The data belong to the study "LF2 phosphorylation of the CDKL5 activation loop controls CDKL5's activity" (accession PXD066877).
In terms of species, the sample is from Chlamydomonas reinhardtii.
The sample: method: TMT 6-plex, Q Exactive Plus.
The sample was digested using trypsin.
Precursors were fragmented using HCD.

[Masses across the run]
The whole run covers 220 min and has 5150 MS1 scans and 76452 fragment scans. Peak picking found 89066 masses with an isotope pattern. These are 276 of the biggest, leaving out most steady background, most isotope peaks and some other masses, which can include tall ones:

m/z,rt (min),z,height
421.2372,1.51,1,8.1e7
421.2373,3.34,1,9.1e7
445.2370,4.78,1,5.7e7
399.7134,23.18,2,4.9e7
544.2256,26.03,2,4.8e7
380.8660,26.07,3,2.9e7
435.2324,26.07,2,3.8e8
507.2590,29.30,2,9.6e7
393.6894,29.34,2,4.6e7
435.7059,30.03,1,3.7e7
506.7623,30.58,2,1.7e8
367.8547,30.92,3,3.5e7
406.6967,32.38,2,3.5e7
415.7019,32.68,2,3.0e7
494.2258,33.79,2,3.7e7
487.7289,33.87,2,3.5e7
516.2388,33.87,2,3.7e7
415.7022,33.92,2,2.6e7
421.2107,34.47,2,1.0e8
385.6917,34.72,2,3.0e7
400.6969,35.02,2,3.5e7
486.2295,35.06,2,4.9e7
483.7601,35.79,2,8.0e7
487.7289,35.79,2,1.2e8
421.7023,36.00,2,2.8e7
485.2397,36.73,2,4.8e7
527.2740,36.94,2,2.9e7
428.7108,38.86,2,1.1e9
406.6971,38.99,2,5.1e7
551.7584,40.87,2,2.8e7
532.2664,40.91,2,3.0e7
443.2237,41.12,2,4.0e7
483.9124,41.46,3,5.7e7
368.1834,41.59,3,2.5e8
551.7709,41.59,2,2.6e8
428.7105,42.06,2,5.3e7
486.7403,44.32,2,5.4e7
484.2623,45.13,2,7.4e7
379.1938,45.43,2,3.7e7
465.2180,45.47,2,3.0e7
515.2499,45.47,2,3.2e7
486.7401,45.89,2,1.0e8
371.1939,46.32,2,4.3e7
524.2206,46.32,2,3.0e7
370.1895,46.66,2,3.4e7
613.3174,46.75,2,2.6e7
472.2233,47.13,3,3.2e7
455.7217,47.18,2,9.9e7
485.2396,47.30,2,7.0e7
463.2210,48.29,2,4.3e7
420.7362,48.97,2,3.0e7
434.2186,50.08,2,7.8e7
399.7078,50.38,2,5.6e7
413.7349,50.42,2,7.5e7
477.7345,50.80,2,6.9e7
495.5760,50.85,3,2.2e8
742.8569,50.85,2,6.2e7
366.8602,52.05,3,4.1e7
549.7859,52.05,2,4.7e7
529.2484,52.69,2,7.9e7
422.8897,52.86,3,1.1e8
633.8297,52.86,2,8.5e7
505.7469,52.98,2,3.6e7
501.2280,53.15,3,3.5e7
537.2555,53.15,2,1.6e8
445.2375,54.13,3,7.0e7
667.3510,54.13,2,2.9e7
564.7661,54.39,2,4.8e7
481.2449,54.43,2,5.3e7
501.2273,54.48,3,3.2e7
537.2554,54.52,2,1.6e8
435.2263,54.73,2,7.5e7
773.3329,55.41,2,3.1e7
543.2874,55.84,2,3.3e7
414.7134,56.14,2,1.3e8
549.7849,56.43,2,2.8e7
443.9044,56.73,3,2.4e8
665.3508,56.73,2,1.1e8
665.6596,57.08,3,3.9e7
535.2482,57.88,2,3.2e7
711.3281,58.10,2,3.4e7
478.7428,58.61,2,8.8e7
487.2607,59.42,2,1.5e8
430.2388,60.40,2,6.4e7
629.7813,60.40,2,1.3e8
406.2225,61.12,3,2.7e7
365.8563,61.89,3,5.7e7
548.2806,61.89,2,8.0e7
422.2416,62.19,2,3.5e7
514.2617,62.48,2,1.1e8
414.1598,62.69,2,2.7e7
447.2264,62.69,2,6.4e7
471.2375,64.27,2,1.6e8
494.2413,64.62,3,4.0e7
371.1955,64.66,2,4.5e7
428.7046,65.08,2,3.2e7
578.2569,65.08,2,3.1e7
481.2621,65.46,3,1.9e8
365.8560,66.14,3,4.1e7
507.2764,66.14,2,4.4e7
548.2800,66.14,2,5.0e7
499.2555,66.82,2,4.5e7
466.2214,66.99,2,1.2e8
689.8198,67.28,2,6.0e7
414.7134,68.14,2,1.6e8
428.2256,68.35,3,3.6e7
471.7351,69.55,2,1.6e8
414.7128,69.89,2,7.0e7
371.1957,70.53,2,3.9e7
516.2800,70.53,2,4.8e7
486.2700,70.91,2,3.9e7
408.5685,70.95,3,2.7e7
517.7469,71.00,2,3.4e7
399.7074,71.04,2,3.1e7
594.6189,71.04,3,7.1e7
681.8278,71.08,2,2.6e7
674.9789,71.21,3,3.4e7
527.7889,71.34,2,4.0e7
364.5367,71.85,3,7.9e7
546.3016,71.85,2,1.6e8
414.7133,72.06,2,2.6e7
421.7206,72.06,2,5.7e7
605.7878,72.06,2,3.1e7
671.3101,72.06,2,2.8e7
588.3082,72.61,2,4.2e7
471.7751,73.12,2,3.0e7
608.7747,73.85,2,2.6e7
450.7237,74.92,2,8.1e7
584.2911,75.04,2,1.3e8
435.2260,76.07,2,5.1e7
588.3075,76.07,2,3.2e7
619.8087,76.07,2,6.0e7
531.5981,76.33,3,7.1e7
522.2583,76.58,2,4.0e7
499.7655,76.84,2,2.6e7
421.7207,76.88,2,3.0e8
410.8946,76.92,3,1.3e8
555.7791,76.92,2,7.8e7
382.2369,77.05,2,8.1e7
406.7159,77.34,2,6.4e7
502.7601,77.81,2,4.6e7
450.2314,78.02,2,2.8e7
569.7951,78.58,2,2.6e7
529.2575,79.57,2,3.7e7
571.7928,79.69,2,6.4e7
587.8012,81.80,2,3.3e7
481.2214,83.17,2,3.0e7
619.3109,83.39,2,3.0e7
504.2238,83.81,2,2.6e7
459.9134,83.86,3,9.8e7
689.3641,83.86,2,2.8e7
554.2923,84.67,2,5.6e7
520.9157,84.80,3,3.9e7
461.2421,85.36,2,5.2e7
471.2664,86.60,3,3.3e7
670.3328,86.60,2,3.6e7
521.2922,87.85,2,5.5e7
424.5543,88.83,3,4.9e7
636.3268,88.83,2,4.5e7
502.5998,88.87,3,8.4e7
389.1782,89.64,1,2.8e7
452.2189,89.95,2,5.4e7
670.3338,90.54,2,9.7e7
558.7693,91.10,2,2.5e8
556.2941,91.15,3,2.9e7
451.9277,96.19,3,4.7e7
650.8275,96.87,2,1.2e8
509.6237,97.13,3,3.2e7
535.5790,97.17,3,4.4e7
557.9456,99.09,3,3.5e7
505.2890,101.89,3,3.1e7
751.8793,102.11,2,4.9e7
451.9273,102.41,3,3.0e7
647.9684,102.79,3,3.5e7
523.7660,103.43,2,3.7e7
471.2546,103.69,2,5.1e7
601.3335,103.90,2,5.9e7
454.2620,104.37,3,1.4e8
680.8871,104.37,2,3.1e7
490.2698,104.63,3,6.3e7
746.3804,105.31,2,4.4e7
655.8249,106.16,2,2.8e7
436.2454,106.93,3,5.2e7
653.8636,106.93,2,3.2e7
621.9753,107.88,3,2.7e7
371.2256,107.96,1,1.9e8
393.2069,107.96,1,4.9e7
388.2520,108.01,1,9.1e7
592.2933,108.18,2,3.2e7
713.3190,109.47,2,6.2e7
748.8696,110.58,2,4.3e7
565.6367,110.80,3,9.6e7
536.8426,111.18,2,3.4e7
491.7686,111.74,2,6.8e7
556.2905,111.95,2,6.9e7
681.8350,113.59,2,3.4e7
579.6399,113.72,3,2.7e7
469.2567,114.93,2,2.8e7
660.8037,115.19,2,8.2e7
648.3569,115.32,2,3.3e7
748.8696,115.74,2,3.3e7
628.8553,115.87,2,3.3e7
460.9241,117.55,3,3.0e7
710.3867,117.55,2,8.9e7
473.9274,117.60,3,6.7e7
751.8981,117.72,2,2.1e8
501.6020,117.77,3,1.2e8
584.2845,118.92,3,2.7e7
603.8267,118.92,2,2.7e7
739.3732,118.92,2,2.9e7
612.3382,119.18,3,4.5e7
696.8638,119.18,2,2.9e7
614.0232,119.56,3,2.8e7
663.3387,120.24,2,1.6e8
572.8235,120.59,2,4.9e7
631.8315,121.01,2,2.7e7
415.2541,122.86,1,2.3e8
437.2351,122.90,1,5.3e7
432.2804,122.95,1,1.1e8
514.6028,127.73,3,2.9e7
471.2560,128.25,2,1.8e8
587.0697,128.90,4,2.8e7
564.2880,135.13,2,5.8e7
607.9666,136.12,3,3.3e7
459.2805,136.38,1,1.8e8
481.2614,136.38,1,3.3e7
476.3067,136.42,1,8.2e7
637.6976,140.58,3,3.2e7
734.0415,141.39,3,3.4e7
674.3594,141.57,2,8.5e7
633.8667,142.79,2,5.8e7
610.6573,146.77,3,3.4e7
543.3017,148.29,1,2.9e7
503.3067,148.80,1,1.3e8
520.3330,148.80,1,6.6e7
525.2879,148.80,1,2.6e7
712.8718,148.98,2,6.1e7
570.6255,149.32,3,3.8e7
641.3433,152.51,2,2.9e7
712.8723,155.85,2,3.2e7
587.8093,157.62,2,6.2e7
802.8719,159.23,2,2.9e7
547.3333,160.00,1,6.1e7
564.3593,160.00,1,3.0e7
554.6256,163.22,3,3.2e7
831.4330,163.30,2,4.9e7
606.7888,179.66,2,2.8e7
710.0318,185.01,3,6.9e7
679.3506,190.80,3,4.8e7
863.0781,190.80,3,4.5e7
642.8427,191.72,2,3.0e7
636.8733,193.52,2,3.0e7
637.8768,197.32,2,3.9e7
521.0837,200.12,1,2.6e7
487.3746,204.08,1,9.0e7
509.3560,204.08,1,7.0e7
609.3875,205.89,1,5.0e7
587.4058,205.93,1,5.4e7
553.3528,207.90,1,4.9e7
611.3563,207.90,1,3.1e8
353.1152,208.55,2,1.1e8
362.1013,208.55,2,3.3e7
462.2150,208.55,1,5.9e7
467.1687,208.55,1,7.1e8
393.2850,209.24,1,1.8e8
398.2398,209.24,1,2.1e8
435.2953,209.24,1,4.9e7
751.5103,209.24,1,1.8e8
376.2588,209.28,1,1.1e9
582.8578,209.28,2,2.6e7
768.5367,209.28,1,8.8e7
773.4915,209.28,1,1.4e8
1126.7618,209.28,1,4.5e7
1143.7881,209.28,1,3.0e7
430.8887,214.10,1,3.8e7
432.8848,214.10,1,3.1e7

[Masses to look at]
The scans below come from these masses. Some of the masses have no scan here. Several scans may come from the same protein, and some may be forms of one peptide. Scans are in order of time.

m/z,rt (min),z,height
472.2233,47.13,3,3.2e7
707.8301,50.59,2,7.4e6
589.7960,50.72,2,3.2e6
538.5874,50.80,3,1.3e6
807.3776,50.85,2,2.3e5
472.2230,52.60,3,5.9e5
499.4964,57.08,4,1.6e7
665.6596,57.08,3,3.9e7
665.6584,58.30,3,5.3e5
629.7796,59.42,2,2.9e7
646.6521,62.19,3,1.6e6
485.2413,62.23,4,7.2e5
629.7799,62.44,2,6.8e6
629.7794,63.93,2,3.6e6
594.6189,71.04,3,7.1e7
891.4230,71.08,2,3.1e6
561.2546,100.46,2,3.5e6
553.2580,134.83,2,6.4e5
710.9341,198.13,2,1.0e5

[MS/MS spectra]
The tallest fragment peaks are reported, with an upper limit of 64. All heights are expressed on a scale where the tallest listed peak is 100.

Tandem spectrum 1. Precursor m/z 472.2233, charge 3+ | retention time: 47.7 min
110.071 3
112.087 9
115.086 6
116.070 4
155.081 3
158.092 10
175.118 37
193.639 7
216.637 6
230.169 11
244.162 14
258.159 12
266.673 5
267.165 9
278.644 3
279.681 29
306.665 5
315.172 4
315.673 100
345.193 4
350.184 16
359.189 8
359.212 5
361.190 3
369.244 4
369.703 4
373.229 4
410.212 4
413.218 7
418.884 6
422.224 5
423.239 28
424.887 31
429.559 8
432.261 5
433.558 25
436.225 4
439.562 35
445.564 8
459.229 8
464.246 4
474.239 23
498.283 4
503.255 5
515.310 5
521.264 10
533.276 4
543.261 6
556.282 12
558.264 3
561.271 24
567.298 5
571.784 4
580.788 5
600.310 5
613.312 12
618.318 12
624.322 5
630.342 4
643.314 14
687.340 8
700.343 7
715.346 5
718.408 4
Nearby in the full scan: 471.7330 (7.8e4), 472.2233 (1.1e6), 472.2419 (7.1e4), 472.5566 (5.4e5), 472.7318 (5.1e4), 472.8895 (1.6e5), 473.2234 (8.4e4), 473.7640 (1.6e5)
Fragment annotation:
imm. R-NH3: 112.087
y(1)-NH3: 158.092
y(1): 175.118
y(3)++: 216.637
whole tag: 230.169
b(1): 359.212
y(8)-H3PO4++: 422.224
p-H3PO4+++: 439.562
b(2): 474.239
a(3): 533.276
b(3)-H2O: 543.261
b(3): 561.271
b(9)-H3PO4++: 571.784
b(5): 715.346
Sequences that fit:
- (+229.16)-EDSPGST(+79.97)TRR 0.60
- (+229.16)-EDSPGS(+79.97)TTRR 0.25
- (+229.16)-EDSPGSTT(+79.97)RR 0.10
The peaks do not settle the modification site.

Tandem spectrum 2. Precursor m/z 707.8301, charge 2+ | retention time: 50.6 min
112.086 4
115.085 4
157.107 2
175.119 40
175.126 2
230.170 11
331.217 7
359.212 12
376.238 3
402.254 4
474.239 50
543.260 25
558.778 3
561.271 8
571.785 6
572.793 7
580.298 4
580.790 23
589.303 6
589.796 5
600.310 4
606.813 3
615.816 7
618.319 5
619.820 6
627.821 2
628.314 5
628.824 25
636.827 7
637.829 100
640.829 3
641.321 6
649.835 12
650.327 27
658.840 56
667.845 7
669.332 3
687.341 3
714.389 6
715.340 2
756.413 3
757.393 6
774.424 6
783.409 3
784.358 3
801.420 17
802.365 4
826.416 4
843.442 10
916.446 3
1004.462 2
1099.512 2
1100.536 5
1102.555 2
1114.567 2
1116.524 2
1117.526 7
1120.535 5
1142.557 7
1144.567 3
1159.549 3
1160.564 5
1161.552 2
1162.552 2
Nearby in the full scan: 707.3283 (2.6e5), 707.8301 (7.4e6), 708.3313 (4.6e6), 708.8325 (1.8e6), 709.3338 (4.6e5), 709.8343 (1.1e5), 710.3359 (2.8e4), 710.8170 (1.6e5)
Fragment annotation:
imm. R-NH3: 112.086
y(1)-H2O: 157.107
y(1): 175.119
whole tag: 230.170
y(2): 331.217
b(1): 359.212
b(2): 474.239
b(3)-H3PO4: 543.260
b(9)-H3PO4++: 571.785
int. PGSTTR: 600.310
p-H3PO4++: 658.840
y(7)-H2O: 756.413
y(7)-NH3: 757.393
y(7): 774.424
b(6)-H3PO4: 784.358
y(8)-H3PO4: 843.442
b(9)-H3PO4: 1142.557
Sequences that fit:
- (+229.16)-EDS(+79.97)PGSTTRR 0.40
- (+229.16)-EDSPGSTT(+79.97)RR 0.25
- (+229.16)-EDSPGST(+79.97)TRR 0.20
- (+229.16)-EDSPGS(+79.97)TTRR 0.10
The peaks do not settle the modification site.

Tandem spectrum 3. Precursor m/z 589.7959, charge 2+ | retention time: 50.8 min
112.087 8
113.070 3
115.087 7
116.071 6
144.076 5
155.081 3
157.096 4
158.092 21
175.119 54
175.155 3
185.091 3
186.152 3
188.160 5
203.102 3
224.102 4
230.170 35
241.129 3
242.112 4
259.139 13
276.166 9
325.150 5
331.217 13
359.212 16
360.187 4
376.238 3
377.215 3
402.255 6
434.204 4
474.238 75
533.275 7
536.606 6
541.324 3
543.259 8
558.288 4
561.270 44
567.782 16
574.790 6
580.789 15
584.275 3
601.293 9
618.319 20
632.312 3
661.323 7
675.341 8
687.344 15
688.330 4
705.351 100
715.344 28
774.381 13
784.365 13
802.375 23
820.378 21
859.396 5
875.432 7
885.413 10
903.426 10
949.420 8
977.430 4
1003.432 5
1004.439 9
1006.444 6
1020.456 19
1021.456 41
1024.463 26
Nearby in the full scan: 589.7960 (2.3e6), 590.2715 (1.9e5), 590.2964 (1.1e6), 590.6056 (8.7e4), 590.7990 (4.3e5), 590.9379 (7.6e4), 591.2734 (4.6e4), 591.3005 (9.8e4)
Fragment annotation:
imm. R-NH3: 112.087
int. PG: 155.081
int. SP-CO: 157.096
y(1)-NH3: 158.092
y(1): 175.119
int. SP: 185.091
int. TT: 203.102
int. SPG-H2O: 224.102
whole tag: 230.170
int. SPG: 242.112
y(2)-NH3: 259.139
y(2): 276.166
a(1): 331.217
b(1): 359.212
y(3)-NH3: 360.187
y(3): 377.215
b(2): 474.238
a(3): 533.275
b(3)-H2O: 543.259
b(3): 561.270
p-H2O++: 580.789
y(6)-NH3: 601.293
y(6): 618.319
y(7)-H2O: 687.344
y(7)-NH3: 688.330
y(7): 705.351
b(5): 715.344
a(6): 774.381
b(6)-H2O: 784.365
b(6): 802.375
y(8): 820.378
a(7): 875.432
b(7)-H2O: 885.413
b(7): 903.426
Sequences that fit:
- (+229.16)-EDSPGSTTR 0.99

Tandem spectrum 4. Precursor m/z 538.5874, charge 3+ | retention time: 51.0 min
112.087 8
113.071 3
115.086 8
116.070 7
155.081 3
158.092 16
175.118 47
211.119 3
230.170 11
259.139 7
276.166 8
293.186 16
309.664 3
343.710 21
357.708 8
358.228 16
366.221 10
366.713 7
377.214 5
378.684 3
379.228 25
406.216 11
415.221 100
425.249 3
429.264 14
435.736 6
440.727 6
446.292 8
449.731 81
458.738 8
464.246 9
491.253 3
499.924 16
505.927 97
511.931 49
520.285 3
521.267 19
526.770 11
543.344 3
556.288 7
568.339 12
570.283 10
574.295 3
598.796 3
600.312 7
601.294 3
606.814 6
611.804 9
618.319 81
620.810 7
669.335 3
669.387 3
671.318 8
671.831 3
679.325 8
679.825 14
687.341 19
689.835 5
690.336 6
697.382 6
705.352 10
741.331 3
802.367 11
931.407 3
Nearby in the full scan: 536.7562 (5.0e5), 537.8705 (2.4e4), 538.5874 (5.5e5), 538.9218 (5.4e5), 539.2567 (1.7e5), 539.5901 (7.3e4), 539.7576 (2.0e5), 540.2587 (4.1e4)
Against scan 3, this peptide measures about 435.16 Da heavier. Recurring here: scan 3's y(1), y(2), y(3) and y(6).
Fragment annotation:
imm. R-NH3: 112.087
int. PG: 155.081
y(1)-NH3: 158.092
y(1): 175.118
whole tag: 230.170
y(2)-NH3: 259.139
y(2): 276.166
b(3)++: 293.186
y(6)++: 309.664
b(4)++: 357.708
b(1): 358.228
y(3): 377.214
b(5)-H2O++: 406.216
b(5)++: 415.221
b(2): 429.264
b(6)-H3PO4++: 449.731
y(4): 464.246
p-H3PO4+++: 505.927
y(5): 521.267
b(8)-H3PO4++: 526.770
b(3)-NH3: 568.339
b(9)-H3PO4++: 570.283
y(6)-H2O: 600.312
y(6)-NH3: 601.294
y(6): 618.319
b(10)-H3PO4++: 620.810
y(7)-H3PO4: 687.341
b(4)-NH3: 697.382
y(8)-H3PO4: 802.367
y(9)-H3PO4: 931.407
Sequences that fit:
- (+229.16)-QAREDS(+79.97)PGSTTR 0.99

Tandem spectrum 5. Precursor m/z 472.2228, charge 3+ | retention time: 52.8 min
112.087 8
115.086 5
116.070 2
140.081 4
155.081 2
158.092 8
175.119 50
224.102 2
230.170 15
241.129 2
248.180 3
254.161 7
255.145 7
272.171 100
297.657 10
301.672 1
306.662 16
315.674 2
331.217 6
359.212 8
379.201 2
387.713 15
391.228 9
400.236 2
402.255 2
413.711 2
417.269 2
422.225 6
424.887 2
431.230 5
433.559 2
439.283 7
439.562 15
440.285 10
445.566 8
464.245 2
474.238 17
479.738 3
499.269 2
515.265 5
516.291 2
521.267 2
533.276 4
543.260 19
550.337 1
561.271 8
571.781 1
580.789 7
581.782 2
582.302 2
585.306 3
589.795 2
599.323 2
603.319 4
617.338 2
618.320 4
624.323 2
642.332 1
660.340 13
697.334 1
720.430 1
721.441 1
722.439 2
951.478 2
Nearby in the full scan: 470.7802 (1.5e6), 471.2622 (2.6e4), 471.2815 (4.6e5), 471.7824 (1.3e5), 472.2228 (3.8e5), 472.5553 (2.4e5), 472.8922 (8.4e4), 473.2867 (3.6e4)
Compared with scan 3, this peptide measures about 236.07 Da heavier. The peaks in common include that scan's b(1), b(2) and y(1).
Fragment annotation:
imm. R-NH3: 112.087
y(1)-NH3: 158.092
y(1): 175.119
whole tag: 230.170
y(5)-H2O++: 301.672
y(2): 331.217
b(1): 359.212
y(7)-NH3++: 379.201
y(7)++: 387.713
y(8)-H3PO4++: 422.225
p-H3PO4+++: 439.562
b(2): 474.238
y(9)-H3PO4++: 479.738
y(4)-NH3: 516.291
b(3)-H3PO4: 543.260
b(9)-H3PO4++: 571.781
y(5)-NH3: 603.319
y(6)-NH3: 660.340
b(5)-H3PO4: 697.334
Sequences that fit:
- (+229.16)-EDS(+79.97)PGSTTRR 0.99

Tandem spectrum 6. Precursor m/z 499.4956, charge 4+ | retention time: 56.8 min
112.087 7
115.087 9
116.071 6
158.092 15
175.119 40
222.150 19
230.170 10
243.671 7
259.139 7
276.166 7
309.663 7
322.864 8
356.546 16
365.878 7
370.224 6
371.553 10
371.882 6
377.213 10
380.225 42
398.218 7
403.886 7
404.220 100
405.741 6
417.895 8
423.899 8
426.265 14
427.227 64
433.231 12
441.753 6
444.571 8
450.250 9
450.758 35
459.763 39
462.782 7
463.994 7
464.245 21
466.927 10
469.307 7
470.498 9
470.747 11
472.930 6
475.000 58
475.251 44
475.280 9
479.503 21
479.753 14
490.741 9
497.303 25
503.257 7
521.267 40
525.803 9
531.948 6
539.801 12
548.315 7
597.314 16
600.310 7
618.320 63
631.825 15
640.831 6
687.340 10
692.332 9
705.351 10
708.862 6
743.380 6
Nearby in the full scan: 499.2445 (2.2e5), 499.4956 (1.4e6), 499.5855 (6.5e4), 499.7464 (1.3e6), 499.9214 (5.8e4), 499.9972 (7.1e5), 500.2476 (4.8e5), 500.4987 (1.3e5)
Compared with scan 4, this peptide measures about 381.21 Da heavier. Shared peaks include that scan's y(1), y(2), y(3), y(4), y(5), y(6) and y(6)++. Shifted by that mass, divided by the ion's charge: that scan's b(4)++ to 548.315 (b(8)++ here).
Fragment annotation:
imm. R-NH3: 112.087
y(1)-NH3: 158.092
y(1): 175.119
b(2)++: 222.150
whole tag: 230.170
y(2)-NH3: 259.139
y(2): 276.166
y(6)++: 309.663
b(7)+++: 322.864
b(8)+++: 365.878
b(5)++: 370.224
y(3): 377.213
b(9)+++: 404.220
b(6)++: 405.741
b(2)-NH3: 426.265
y(4): 464.245
p-H3PO4++++: 475.000
p-H3PO4++++ isotope: 475.251
b(7)-NH3++: 475.280
b(3)-NH3: 497.303
y(5)-H2O: 503.257
y(5): 521.267
b(8)-NH3++: 539.801
b(8)++: 548.315
b(9)-NH3++: 597.314
y(6)-H2O: 600.310
y(6): 618.320
y(7)-H3PO4: 687.340
y(13)-H3PO4++: 692.332
Sequences that fit:
- (+229.16)-GRAPQAREDS(+79.97)PGSTTR 0.99

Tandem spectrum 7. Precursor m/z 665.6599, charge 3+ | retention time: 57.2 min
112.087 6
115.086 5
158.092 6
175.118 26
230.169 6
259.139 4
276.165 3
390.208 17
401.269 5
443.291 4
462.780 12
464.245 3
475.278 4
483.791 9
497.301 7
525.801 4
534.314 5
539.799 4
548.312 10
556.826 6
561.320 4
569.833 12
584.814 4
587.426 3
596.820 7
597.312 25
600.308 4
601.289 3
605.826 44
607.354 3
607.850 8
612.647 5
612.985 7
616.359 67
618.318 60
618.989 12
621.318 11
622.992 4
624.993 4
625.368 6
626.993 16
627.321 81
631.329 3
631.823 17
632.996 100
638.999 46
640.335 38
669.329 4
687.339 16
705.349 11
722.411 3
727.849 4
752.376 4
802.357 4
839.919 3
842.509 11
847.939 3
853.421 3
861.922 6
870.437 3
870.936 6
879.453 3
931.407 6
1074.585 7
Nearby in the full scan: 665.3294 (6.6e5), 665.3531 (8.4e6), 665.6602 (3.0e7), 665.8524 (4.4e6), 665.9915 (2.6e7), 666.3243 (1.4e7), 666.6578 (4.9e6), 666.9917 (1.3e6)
The same neutral mass as scan 6, in a different charge state and at about the same time. The peaks in common include scan 6's b(8)++, y(1), y(2), y(4) and y(6).
Fragment annotation:
imm. R-NH3: 112.087
y(1)-NH3: 158.092
y(1): 175.118
whole tag: 230.169
y(2)-NH3: 259.139
y(2): 276.165
b(2): 443.291
y(4): 464.245
b(7)-NH3++: 475.278
b(7)++: 483.791
b(3)-NH3: 497.301
b(8)-NH3++: 539.799
b(8)++: 548.312
b(9)-H2O++: 596.820
b(9)-NH3++: 597.312
y(6)-H2O: 600.308
y(6)-NH3: 601.289
b(9)++: 605.826
y(6): 618.318
p-H3PO4+++: 632.996
b(10)-H3PO4++: 640.335
y(7)-H3PO4: 687.339
b(5)-NH3: 722.411
y(14)-H3PO4++: 727.849
y(9)-H3PO4: 931.407
Sequences that fit:
- (+229.16)-GRAPQAREDS(+79.97)PGSTTR 0.99

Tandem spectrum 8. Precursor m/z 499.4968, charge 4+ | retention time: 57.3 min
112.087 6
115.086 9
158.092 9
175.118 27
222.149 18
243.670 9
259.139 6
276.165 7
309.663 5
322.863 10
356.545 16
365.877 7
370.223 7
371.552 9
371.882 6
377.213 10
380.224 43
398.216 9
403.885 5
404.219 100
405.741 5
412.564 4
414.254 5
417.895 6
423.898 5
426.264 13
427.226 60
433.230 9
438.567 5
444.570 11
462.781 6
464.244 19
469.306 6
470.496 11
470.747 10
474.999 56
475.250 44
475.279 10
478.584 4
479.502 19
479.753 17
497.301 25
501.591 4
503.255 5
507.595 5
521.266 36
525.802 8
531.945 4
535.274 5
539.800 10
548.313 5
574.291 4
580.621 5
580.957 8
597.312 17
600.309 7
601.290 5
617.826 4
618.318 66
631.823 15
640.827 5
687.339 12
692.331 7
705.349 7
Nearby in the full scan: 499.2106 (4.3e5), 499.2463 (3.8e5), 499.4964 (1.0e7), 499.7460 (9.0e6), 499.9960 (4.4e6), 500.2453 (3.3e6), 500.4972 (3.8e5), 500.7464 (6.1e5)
The same neutral mass as scan 7, in a different charge state and at about the same time. Recurring here: scan 7's b(8)++, y(1), y(2), y(4) and y(6).
Fragment annotation:
imm. R-NH3: 112.087
y(1)-NH3: 158.092
y(1): 175.118
b(2)++: 222.149
y(2)-NH3: 259.139
y(2): 276.165
y(6)++: 309.663
b(7)+++: 322.863
b(8)+++: 365.877
b(5)++: 370.223
y(3): 377.213
b(9)+++: 404.219
b(6)++: 405.741
b(2)-NH3: 426.264
y(4): 464.244
p-H3PO4++++: 474.999
p-H3PO4++++ isotope: 475.250
b(7)-NH3++: 475.279
b(3)-NH3: 497.301
y(5)-H2O: 503.255
y(5): 521.266
b(8)-NH3++: 539.800
b(8)++: 548.313
b(9)-NH3++: 597.312
y(6)-H2O: 600.309
y(6)-NH3: 601.290
y(6): 618.318
y(7)-H3PO4: 687.339
y(13)-H3PO4++: 692.331
Sequences that fit:
- (+229.16)-GRAPQAREDS(+79.97)PGSTTR 0.99

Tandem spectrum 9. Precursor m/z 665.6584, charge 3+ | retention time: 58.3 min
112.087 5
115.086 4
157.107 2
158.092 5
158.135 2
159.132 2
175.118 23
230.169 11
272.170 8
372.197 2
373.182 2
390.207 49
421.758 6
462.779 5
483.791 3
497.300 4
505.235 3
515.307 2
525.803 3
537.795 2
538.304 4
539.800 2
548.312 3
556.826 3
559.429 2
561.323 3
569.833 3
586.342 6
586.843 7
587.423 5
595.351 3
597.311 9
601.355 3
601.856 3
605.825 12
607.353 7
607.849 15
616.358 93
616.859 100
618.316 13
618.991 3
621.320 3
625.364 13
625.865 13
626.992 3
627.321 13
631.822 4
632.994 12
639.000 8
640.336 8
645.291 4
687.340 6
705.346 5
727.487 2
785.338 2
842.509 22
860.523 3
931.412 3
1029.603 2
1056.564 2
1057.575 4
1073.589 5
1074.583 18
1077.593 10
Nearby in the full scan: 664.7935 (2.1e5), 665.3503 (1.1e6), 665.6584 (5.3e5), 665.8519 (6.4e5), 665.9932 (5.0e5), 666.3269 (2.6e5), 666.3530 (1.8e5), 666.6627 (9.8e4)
The same neutral mass as scan 6, at another charge, but 2 min later. The peaks in common include scan 6's b(8)++, y(1) and y(6).
Fragment annotation:
imm. R-NH3: 112.087
y(1)-H2O: 157.107
y(1)-NH3: 158.092
y(1): 175.118
whole tag: 230.169
b(7)++: 483.791
b(3)-NH3: 497.300
b(8)-NH3++: 539.800
b(8)++: 548.312
b(9)-NH3++: 597.311
b(9)++: 605.825
y(6): 618.316
p-H3PO4+++: 632.994
b(10)-H3PO4++: 640.336
y(7)-H3PO4: 687.340
y(9)-H3PO4: 931.412
Sequences that fit:
- (+229.16)-GRAPQAREDS(+79.97)PGSTTR 0.90

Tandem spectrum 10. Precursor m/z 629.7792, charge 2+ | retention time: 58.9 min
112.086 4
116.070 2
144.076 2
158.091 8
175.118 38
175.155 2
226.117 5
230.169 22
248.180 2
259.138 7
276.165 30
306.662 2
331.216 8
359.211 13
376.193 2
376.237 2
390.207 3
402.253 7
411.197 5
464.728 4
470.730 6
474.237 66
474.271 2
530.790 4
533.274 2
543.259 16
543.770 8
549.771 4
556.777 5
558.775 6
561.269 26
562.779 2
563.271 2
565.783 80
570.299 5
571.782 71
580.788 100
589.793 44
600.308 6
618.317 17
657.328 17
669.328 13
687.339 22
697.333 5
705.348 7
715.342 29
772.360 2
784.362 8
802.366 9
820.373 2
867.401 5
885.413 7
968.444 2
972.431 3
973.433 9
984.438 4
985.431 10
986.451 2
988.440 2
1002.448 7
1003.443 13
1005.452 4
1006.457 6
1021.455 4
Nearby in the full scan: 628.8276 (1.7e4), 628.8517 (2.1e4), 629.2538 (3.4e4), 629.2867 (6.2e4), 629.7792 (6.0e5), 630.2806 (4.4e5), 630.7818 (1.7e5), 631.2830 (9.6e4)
Against scan 3, the neutral mass is about 79.97 Da heavier. The peaks in common include scan 3's b(1), b(2), y(1), y(2) and y(6).
Fragment annotation:
imm. R-NH3: 112.086
y(1)-NH3: 158.091
y(1): 175.118
whole tag: 230.169
y(2)-NH3: 259.138
y(2): 276.165
a(1): 331.216
b(1): 359.211
b(2): 474.237
b(3)-H3PO4: 543.259
p-H3PO4++: 580.788
y(6)-H2O: 600.308
y(6): 618.317
y(7)-H3PO4: 687.339
b(5)-H3PO4: 697.333
b(6)-H3PO4: 784.362
y(8)-H3PO4: 802.366
b(7)-H3PO4: 885.413
b(8)-H3PO4: 986.451
Sequences that fit:
- (+229.16)-EDS(+79.97)PGSTTR 0.60
- (+229.16)-EDSPGS(+79.97)TTR 0.35
The peaks do not settle the modification site.

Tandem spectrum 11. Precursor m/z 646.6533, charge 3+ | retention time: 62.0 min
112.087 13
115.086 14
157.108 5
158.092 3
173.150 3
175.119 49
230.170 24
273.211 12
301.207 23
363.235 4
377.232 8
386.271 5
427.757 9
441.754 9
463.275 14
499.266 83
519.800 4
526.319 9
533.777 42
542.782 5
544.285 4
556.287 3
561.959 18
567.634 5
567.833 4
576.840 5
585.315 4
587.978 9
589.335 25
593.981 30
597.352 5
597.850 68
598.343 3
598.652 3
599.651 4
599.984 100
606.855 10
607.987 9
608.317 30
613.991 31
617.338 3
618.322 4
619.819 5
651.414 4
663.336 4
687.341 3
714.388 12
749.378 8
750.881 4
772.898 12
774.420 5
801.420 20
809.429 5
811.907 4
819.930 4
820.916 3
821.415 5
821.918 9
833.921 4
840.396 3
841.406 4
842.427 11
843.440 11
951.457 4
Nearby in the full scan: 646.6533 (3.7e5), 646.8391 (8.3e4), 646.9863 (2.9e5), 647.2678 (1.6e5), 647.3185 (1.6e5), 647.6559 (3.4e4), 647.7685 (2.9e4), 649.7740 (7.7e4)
Fragment annotation:
imm. R-NH3: 112.087
y(1)-H2O: 157.108
y(1)-NH3: 158.092
y(1): 175.119
whole tag: 230.170
a(1): 273.211
b(1): 301.207
b(5)++: 377.232
b(6)++: 441.754
b(7)++: 499.266
b(3): 526.319
b(8)-H3PO4++: 533.777
b(4): 597.352
p-H3PO4+++: 613.991
y(7): 774.420
y(8)-H3PO4: 843.440
Sequences that fit:
- (+229.16)-APQAREDS(+79.97)PGSTTRR 0.50
- (+229.16)-APQAREDSPGST(+79.97)TRR 0.20
- (+229.16)-APQAREDSPGSTT(+79.97)RR 0.20
- (+229.16)-APQAREDSPGS(+79.97)TTRR 0.05
The peaks do not settle the modification site.

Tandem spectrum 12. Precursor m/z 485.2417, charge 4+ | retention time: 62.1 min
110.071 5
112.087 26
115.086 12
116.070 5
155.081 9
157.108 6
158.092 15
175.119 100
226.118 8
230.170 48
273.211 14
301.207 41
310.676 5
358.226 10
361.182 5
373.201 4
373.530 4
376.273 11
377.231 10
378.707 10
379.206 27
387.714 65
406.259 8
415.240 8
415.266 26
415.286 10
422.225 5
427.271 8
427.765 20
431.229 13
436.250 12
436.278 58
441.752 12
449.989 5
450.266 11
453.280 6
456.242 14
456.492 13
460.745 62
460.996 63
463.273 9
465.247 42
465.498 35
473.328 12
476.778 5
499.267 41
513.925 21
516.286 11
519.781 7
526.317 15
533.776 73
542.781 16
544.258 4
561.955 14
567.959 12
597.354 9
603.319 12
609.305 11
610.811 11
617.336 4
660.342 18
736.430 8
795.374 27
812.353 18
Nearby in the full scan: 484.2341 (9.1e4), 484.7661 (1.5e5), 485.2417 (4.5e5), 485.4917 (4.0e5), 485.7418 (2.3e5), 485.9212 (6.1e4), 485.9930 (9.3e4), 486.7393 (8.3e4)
Fragment annotation:
imm. R-NH3: 112.087
int. PG: 155.081
y(1)-H2O: 157.108
y(1)-NH3: 158.092
y(1): 175.119
int. PQ: 226.118
whole tag: 230.170
a(1): 273.211
b(1): 301.207
y(5)++: 310.676
b(5)++: 377.231
y(7)-H2O++: 378.707
y(7)++: 387.714
y(3)-NH3: 415.240
y(8)-H3PO4++: 422.225
b(6)++: 441.752
p-H3PO4++++: 460.745
p-H3PO4++++ isotope: 460.996
b(7)++: 499.267
y(4)-NH3: 516.286
b(3): 526.317
b(8)-H3PO4++: 533.776
y(10)-H3PO4++: 544.258
b(4): 597.354
y(5)-NH3: 603.319
b(10)-H3PO4++: 610.811
y(6)-NH3: 660.342
b(5)-NH3: 736.430
Sequences that fit:
- (+229.16)-APQAREDS(+79.97)PGSTTRR 0.99

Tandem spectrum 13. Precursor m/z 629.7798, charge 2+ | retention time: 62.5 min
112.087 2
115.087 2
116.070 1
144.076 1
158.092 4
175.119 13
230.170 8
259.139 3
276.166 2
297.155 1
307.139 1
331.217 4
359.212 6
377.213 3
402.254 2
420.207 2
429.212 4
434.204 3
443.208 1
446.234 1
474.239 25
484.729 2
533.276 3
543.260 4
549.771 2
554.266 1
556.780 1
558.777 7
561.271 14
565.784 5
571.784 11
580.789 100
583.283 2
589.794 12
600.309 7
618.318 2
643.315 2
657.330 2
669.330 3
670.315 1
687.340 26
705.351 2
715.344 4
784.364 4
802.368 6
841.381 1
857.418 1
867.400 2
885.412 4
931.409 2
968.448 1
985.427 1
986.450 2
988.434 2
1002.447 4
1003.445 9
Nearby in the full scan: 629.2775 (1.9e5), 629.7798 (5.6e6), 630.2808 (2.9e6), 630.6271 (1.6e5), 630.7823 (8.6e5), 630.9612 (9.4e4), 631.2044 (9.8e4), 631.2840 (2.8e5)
Compared with scan 3, this peptide measures about 79.97 Da heavier. The peaks in common include scan 3's b(1), b(2), b(3), b(5), y(1), y(2) and y(3).
Fragment annotation:
imm. R-NH3: 112.087
y(1)-NH3: 158.092
y(1): 175.119
whole tag: 230.170
y(2)-NH3: 259.139
y(2): 276.166
a(1): 331.217
b(1): 359.212
y(3): 377.213
y(4)-H3PO4: 446.234
b(2): 474.239
a(3): 533.276
b(3)-H2O: 543.260
b(3): 561.271
p-H3PO4++: 580.789
y(6)-H3PO4: 600.309
y(7)-H3PO4: 687.340
b(5): 715.344
b(6)-H3PO4: 784.364
y(8)-H3PO4: 802.368
b(7)-H3PO4: 885.412
Sequences that fit:
- (+229.16)-EDSPGS(+79.97)TTR 0.98

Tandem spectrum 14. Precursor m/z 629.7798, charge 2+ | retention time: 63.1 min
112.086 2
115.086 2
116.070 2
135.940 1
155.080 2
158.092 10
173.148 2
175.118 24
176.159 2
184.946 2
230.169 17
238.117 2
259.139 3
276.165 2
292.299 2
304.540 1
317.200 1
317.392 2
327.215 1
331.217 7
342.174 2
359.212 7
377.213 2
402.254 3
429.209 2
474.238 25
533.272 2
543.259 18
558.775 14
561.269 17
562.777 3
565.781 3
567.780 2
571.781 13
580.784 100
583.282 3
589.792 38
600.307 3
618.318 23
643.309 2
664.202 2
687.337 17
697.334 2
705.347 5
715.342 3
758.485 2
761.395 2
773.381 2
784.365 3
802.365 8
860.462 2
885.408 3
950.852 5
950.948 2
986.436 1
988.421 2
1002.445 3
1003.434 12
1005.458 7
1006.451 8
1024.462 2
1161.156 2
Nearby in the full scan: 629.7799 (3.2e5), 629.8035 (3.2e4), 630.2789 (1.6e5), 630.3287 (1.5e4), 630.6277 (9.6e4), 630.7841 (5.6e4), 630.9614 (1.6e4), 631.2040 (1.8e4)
Same precursor as scan 13. A modification may sit on another residue here, which would move the fragments between the two sites. Recurring here: scan 13's b(1), b(2), y(1), y(2) and y(3).
Fragment annotation:
imm. R-NH3: 112.086
int. PG: 155.080
y(1)-NH3: 158.092
y(1): 175.118
whole tag: 230.169
y(2)-NH3: 259.139
y(2): 276.165
a(1): 331.217
b(1): 359.212
y(3): 377.213
b(2): 474.238
b(3)-H3PO4: 543.259
p-H3PO4++: 580.784
y(6)-H2O: 600.307
y(6): 618.318
y(7)-H3PO4: 687.337
b(5)-H3PO4: 697.334
b(6)-H3PO4: 784.365
y(8)-H3PO4: 802.365
b(7)-H3PO4: 885.408
Sequences that fit:
- (+229.16)-EDS(+79.97)PGSTTR 0.65
- (+229.16)-EDSPGS(+79.97)TTR 0.35
The peaks do not settle the modification site.

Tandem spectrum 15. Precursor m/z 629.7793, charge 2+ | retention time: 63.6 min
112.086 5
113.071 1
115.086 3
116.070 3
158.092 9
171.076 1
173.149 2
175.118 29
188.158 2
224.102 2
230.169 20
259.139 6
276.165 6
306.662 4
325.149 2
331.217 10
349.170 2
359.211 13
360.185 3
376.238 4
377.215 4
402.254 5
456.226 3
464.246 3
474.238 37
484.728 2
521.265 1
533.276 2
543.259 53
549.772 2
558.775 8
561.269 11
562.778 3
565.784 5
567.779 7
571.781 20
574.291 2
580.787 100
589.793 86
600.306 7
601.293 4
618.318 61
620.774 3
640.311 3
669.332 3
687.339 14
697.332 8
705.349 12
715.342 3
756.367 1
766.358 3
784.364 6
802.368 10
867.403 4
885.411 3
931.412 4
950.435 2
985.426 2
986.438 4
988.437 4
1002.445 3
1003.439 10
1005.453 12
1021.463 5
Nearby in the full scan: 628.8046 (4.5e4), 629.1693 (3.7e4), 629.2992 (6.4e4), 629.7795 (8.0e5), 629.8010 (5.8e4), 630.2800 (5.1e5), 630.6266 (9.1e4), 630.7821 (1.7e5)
Same precursor as scan 13. A modification may sit on another residue here, which would move the fragments between the two sites. The peaks in common include that scan's b(1), b(2), y(1), y(2) and y(3).
Fragment annotation:
imm. R-NH3: 112.086
y(1)-NH3: 158.092
y(1): 175.118
whole tag: 230.169
y(2)-NH3: 259.139
y(2): 276.165
a(1): 331.217
b(1): 359.211
y(3)-NH3: 360.185
y(3): 377.215
b(2)-H2O: 456.226
y(4): 464.246
b(2): 474.238
y(5): 521.265
b(3)-H3PO4: 543.259
p-H3PO4++: 580.787
y(6)-H2O: 600.306
y(6)-NH3: 601.293
y(6): 618.318
p-H2O++: 620.774
b(4)-H3PO4: 640.311
y(7)-H3PO4: 687.339
b(5)-H3PO4: 697.332
b(6)-H3PO4: 784.364
y(8)-H3PO4: 802.368
b(7)-H3PO4: 885.411
Sequences that fit:
- (+229.16)-EDS(+79.97)PGSTTR 0.99

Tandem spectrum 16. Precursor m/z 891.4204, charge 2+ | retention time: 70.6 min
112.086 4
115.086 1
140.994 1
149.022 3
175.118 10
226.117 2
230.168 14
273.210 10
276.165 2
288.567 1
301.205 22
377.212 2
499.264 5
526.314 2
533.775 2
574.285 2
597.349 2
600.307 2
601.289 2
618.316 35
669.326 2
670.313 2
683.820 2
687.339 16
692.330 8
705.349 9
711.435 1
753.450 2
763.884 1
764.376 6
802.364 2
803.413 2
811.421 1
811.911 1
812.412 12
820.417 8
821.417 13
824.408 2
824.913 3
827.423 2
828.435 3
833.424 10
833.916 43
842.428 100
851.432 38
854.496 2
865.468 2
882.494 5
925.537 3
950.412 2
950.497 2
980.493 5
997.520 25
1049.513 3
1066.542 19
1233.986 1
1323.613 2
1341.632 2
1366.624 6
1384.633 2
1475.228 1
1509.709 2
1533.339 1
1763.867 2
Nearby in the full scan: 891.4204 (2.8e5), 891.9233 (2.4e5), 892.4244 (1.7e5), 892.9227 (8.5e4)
Against scan 12, this peptide measures about 156.11 Da lighter. The peaks in common include scan 12's b(1), b(3), b(4), b(7)++ and y(1).
Fragment annotation:
imm. R-NH3: 112.086
y(1): 175.118
int. PQ: 226.117
whole tag: 230.168
a(1): 273.210
y(2): 276.165
b(1): 301.205
y(3): 377.212
b(7)++: 499.264
b(3): 526.314
b(8)-H3PO4++: 533.775
b(4): 597.349
y(6)-H2O: 600.307
y(6)-NH3: 601.289
y(6): 618.316
y(7)-H3PO4: 687.339
y(13)-H3PO4++: 692.330
b(5): 753.450
y(8)-H3PO4: 802.364
p-H3PO4++: 842.428
a(6): 854.496
b(6)-NH3: 865.468
b(6): 882.494
b(7)-NH3: 980.493
b(7): 997.520
b(8)-H3PO4: 1066.542
Sequences that fit:
- (+229.16)-APQAREDS(+79.97)PGSTTR 0.99

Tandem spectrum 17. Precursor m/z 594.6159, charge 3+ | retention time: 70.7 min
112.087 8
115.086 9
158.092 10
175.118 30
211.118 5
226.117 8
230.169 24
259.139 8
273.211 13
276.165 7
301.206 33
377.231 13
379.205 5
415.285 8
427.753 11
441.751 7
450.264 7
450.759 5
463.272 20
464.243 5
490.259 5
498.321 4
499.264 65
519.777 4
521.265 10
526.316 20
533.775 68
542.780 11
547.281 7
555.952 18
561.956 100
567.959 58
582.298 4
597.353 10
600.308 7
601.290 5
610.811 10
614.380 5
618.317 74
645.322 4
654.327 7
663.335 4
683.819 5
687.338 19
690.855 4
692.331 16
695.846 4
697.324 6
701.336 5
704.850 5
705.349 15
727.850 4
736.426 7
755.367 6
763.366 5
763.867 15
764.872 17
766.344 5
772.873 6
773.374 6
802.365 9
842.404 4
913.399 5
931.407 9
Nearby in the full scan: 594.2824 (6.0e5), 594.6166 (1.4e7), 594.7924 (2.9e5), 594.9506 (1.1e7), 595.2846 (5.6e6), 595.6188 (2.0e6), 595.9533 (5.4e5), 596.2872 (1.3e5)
Same neutral mass as scan 16, in a different charge state and at about the same time. Shared peaks include scan 16's b(1), b(3), b(4), b(7)++, y(1), y(2) and y(6).
Fragment annotation:
imm. R-NH3: 112.087
y(1)-NH3: 158.092
y(1): 175.118
int. PQ: 226.117
whole tag: 230.169
y(2)-NH3: 259.139
a(1): 273.211
y(2): 276.165
b(1): 301.206
b(5)++: 377.231
b(6)++: 441.751
y(4): 464.243
b(7)-H2O++: 490.259
a(3): 498.321
b(7)++: 499.264
y(5): 521.265
b(3): 526.316
b(8)-H3PO4++: 533.775
p-H3PO4+++: 561.956
b(9)-H3PO4++: 582.298
b(4): 597.353
y(6)-H2O: 600.308
y(6)-NH3: 601.290
b(10)-H3PO4++: 610.811
y(6): 618.317
b(11)-H3PO4++: 654.327
y(7)-H3PO4: 687.338
y(13)-H3PO4++: 692.331
int. PQARED: 697.324
b(12)-H3PO4++: 704.850
b(5)-NH3: 736.426
b(13)-H3PO4++: 755.367
y(8)-H3PO4: 802.365
y(9)-H3PO4: 931.407
Sequences that fit:
- (+229.16)-APQAREDS(+79.97)PGSTTR 0.99

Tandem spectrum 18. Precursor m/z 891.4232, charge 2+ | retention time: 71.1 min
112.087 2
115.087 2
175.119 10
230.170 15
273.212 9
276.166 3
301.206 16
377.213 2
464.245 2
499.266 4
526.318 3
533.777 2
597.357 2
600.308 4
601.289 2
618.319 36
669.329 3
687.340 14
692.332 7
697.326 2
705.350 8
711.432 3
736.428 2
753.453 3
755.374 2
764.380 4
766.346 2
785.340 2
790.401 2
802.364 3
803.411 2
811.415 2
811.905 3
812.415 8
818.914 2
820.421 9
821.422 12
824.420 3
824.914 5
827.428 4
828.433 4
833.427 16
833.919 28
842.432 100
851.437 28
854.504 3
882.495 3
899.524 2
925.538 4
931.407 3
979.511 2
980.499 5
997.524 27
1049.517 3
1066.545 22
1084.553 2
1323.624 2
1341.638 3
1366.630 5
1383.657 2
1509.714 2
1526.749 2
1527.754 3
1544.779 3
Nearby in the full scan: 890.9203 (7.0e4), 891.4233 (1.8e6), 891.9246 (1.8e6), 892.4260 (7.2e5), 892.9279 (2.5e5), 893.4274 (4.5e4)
The same precursor as scan 16. The peaks in common include that scan's b(5), b(6), b(7), b(7)++, y(1), y(2), y(3) and y(6).
Fragment annotation:
imm. R-NH3: 112.087
y(1): 175.119
whole tag: 230.170
a(1): 273.212
y(2): 276.166
b(1): 301.206
y(3): 377.213
y(4): 464.245
b(7)++: 499.266
b(3): 526.318
b(8)-H3PO4++: 533.777
b(4): 597.357
y(6)-H2O: 600.308
y(6)-NH3: 601.289
y(6): 618.319
y(7)-H3PO4: 687.340
y(13)-H3PO4++: 692.332
int. PQARED: 697.326
b(5)-NH3: 736.428
b(5): 753.453
b(13)-H3PO4++: 755.374
y(8)-H3PO4: 802.364
p-H3PO4++: 842.432
a(6): 854.504
b(6): 882.495
y(9)-H3PO4: 931.407
b(7)-H2O: 979.511
b(7)-NH3: 980.499
b(7): 997.524
b(8)-H3PO4: 1066.545
y(13)-H3PO4: 1383.657
Sequences that fit:
- (+229.16)-APQAREDS(+79.97)PGSTTR 0.99

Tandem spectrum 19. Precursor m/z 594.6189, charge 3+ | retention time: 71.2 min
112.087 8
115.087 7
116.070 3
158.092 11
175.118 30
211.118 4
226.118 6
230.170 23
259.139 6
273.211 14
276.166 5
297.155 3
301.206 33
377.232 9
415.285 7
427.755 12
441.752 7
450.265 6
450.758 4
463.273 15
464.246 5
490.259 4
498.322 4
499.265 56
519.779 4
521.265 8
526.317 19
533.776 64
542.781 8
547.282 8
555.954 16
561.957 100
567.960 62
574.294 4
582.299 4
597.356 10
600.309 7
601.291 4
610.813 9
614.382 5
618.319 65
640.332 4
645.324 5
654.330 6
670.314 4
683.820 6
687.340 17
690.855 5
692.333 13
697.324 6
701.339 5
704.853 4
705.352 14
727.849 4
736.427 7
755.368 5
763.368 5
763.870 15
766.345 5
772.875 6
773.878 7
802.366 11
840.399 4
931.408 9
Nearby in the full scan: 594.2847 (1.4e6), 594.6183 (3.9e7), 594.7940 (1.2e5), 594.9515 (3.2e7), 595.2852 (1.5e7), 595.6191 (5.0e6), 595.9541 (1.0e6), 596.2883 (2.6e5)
Same neutral mass as scan 18, in a different charge state and at about the same time. Recurring here: scan 18's b(1), b(3), b(4), b(7)++, y(1), y(2), y(4) and y(6).
Fragment annotation:
imm. R-NH3: 112.087
y(1)-NH3: 158.092
y(1): 175.118
int. PQ: 226.118
whole tag: 230.170
y(2)-NH3: 259.139
a(1): 273.211
y(2): 276.166
int. PQA: 297.155
b(1): 301.206
b(5)++: 377.232
b(6)++: 441.752
y(4): 464.246
b(7)-H2O++: 490.259
a(3): 498.322
b(7)++: 499.265
y(5): 521.265
b(3): 526.317
b(8)-H3PO4++: 533.776
p-H3PO4+++: 561.957
b(9)-H3PO4++: 582.299
b(4): 597.356
y(6)-H2O: 600.309
y(6)-NH3: 601.291
b(10)-H3PO4++: 610.813
y(6): 618.319
b(11)-H3PO4++: 654.330
y(7)-H3PO4: 687.340
y(13)-H3PO4++: 692.333
int. PQARED: 697.324
b(12)-H3PO4++: 704.853
b(5)-NH3: 736.427
y(8)-H3PO4: 802.366
y(9)-H3PO4: 931.408
Sequences that fit:
- (+229.16)-APQAREDS(+79.97)PGSTTR 0.99

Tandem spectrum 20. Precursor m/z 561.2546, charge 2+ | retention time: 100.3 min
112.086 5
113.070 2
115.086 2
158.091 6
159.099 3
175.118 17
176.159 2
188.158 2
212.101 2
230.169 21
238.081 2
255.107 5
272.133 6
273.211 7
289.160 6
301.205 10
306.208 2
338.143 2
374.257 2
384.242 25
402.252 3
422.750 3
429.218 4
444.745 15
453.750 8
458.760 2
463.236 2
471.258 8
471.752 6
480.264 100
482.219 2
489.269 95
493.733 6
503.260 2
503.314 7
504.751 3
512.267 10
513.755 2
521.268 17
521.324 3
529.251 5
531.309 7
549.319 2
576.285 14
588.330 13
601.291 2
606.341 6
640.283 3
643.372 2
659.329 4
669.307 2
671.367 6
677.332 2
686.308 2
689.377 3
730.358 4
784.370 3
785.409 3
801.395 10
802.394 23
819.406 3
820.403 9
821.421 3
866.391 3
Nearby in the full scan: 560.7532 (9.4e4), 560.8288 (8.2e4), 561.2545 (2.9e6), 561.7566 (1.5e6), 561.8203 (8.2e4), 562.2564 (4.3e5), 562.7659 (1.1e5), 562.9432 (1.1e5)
Fragment annotation:
imm. R-NH3: 112.086
y(1)-NH3: 158.091
y(1): 175.118
whole tag: 230.169
y(2)-NH3: 272.133
a(1): 273.211
y(2): 289.160
b(1): 301.205
b(2)-H3PO4: 384.242
y(4)-CH4SO: 429.218
b(2): 482.219
p-H3PO4++: 512.267
p-CH4SO++: 529.251
b(3)-H3PO4: 531.309
y(5)-CH4SO: 576.285
b(4)-H3PO4: 588.330
a(3): 601.291
y(5): 640.283
b(4): 686.308
Sequences that fit:
- (+229.16)-AT(+79.97)FGM(+15.99)NR 0.99

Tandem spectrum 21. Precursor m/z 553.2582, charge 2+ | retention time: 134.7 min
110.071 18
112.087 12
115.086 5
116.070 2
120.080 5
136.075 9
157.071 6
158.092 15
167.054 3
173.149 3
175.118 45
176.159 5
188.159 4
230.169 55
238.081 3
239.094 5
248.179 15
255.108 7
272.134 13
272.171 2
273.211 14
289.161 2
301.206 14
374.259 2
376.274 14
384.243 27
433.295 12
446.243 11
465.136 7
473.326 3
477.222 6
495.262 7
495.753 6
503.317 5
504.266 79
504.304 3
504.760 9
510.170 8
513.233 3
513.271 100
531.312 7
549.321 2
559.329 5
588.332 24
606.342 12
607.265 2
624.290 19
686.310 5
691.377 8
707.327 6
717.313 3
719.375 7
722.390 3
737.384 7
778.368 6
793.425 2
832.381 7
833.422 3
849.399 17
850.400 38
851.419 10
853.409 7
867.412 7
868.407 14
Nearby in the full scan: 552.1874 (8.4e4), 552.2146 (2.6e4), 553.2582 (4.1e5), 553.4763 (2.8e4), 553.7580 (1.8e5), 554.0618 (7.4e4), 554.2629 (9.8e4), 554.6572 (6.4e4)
Compared with scan 20, the neutral mass is about 15.99 Da lighter. Shared peaks include that scan's b(1), b(4), y(1) and y(2). Shifted by that mass: scan 20's y(5) to 624.290.
Fragment annotation:
imm. R-NH3: 112.087
imm. F: 120.080
y(1)-NH3: 158.092
y(1): 175.118
whole tag: 230.169
y(2)-NH3: 272.134
a(1): 273.211
y(2): 289.161
b(1): 301.206
b(2)-H3PO4: 384.243
y(4): 477.222
p-H3PO4++: 504.266
b(3)-H3PO4: 531.312
b(4)-H3PO4: 588.332
y(5)-NH3: 607.265
y(5): 624.290
b(4): 686.310
y(6)-H3PO4: 707.327
b(5)-H3PO4: 719.375
b(6)-H3PO4: 833.422
Sequences that fit:
- (+229.16)-AT(+79.97)FGMNR 0.99

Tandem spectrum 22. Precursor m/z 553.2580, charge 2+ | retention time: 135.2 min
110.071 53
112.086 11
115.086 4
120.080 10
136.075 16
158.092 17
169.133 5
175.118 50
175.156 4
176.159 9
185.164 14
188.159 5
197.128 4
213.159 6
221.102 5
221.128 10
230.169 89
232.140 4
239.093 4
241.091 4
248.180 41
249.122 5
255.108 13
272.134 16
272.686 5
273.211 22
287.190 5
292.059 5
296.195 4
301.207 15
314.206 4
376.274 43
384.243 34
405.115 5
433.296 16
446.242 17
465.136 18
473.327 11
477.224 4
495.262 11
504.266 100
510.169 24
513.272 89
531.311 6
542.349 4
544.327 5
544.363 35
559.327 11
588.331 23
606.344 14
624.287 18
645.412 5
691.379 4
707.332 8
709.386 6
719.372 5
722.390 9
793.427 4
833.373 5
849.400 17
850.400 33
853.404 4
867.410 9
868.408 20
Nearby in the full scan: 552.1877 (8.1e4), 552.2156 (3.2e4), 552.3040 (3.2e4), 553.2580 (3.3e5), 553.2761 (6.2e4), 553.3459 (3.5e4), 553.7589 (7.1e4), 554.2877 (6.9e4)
The same precursor as scan 21. Shared peaks include that scan's b(1), y(1), y(4) and y(5).
Fragment annotation:
imm. R-NH3: 112.086
imm. F: 120.080
y(1)-NH3: 158.092
y(1): 175.118
whole tag: 230.169
y(2)-NH3: 272.134
a(1): 273.211
b(1): 301.207
b(2)-H3PO4: 384.243
y(4): 477.224
p-H3PO4++: 504.266
b(3)-H3PO4: 531.311
b(4)-H3PO4: 588.331
y(5): 624.287
y(6)-H3PO4: 707.332
b(5)-H3PO4: 719.372
Sequences that fit:
- (+229.16)-AT(+79.97)FGMNR 0.99

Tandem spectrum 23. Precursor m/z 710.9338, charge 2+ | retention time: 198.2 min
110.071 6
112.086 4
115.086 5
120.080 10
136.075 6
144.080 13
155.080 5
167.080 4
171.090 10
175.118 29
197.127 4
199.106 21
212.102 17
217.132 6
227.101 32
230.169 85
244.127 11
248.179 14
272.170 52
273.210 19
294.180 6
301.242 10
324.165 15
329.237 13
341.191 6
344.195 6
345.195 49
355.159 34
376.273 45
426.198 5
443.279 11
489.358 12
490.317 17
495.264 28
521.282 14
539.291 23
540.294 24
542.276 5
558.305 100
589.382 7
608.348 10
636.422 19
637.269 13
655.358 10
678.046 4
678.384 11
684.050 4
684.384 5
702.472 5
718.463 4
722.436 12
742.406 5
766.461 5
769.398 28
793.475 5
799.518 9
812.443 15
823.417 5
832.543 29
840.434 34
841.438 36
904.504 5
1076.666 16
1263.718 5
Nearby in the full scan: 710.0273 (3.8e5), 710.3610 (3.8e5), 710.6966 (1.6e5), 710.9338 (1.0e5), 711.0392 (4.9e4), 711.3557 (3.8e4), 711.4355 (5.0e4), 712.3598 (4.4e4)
Fragment annotation:
imm. F: 120.080
whole tag: 230.169
b(1): 345.195
y(1): 376.273
y(2): 489.358
y(3): 636.422
y(4)-NH3: 718.463
y(5): 832.543
y(7): 1076.666
Sequences that fit:
- (+229.16)-DPFPVFLK(+229.16) 0.99

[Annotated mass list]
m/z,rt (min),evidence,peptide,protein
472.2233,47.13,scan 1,(+229.16)-EDSPGST(+79.97)TRR (site uncertain),RIB72 protein (Q8LKK4)
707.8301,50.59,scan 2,(+229.16)-EDS(+79.97)PGSTTRR (site uncertain),RIB72 protein (Q8LKK4)
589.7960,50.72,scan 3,(+229.16)-EDSPGSTTR,RIB72 protein (Q8LKK4)
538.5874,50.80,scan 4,(+229.16)-QAREDS(+79.97)PGSTTR,RIB72 protein (Q8LKK4)
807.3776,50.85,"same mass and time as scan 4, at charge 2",(+229.16)-QAREDS(+79.97)PGSTTR,RIB72 protein (Q8LKK4)
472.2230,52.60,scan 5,(+229.16)-EDS(+79.97)PGSTTRR,RIB72 protein (Q8LKK4)
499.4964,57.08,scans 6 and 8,(+229.16)-GRAPQAREDS(+79.97)PGSTTR,RIB72 protein (Q8LKK4)
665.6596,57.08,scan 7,(+229.16)-GRAPQAREDS(+79.97)PGSTTR,RIB72 protein (Q8LKK4)
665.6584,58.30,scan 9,(+229.16)-GRAPQAREDS(+79.97)PGSTTR,RIB72 protein (Q8LKK4)
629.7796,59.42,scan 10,(+229.16)-EDS(+79.97)PGSTTR (site uncertain),RIB72 protein (Q8LKK4)
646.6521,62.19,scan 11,(+229.16)-APQAREDS(+79.97)PGSTTRR (site uncertain),RIB72 protein (Q8LKK4)
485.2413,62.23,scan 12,(+229.16)-APQAREDS(+79.97)PGSTTRR,RIB72 protein (Q8LKK4)
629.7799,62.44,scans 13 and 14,(+229.16)-EDSPGS(+79.97)TTR,RIB72 protein (Q8LKK4)
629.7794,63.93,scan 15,(+229.16)-EDS(+79.97)PGSTTR,RIB72 protein (Q8LKK4)
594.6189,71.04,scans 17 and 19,(+229.16)-APQAREDS(+79.97)PGSTTR,RIB72 protein (Q8LKK4)
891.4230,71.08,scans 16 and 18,(+229.16)-APQAREDS(+79.97)PGSTTR,RIB72 protein (Q8LKK4)
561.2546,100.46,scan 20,(+229.16)-AT(+79.97)FGM(+15.99)NR,RIB72 protein (Q8LKK4)
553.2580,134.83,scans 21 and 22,(+229.16)-AT(+79.97)FGMNR,RIB72 protein (Q8LKK4)
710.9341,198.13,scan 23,(+229.16)-DPFPVFLK(+229.16),RIB72 protein (Q8LKK4)

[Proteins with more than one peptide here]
- Scans 1, 2, 3, 4, 5, 6, 7, 8, 9, 10, 11, 12, 13, 14, 15, 16, 17, 18, 19, 20, 21, 22 and 23: 8 peptides of RIB72 protein (CHLRE_02g091700v5, Q8LKK4). These scans cover residues 215-238 and 316-323 of its 635 residues.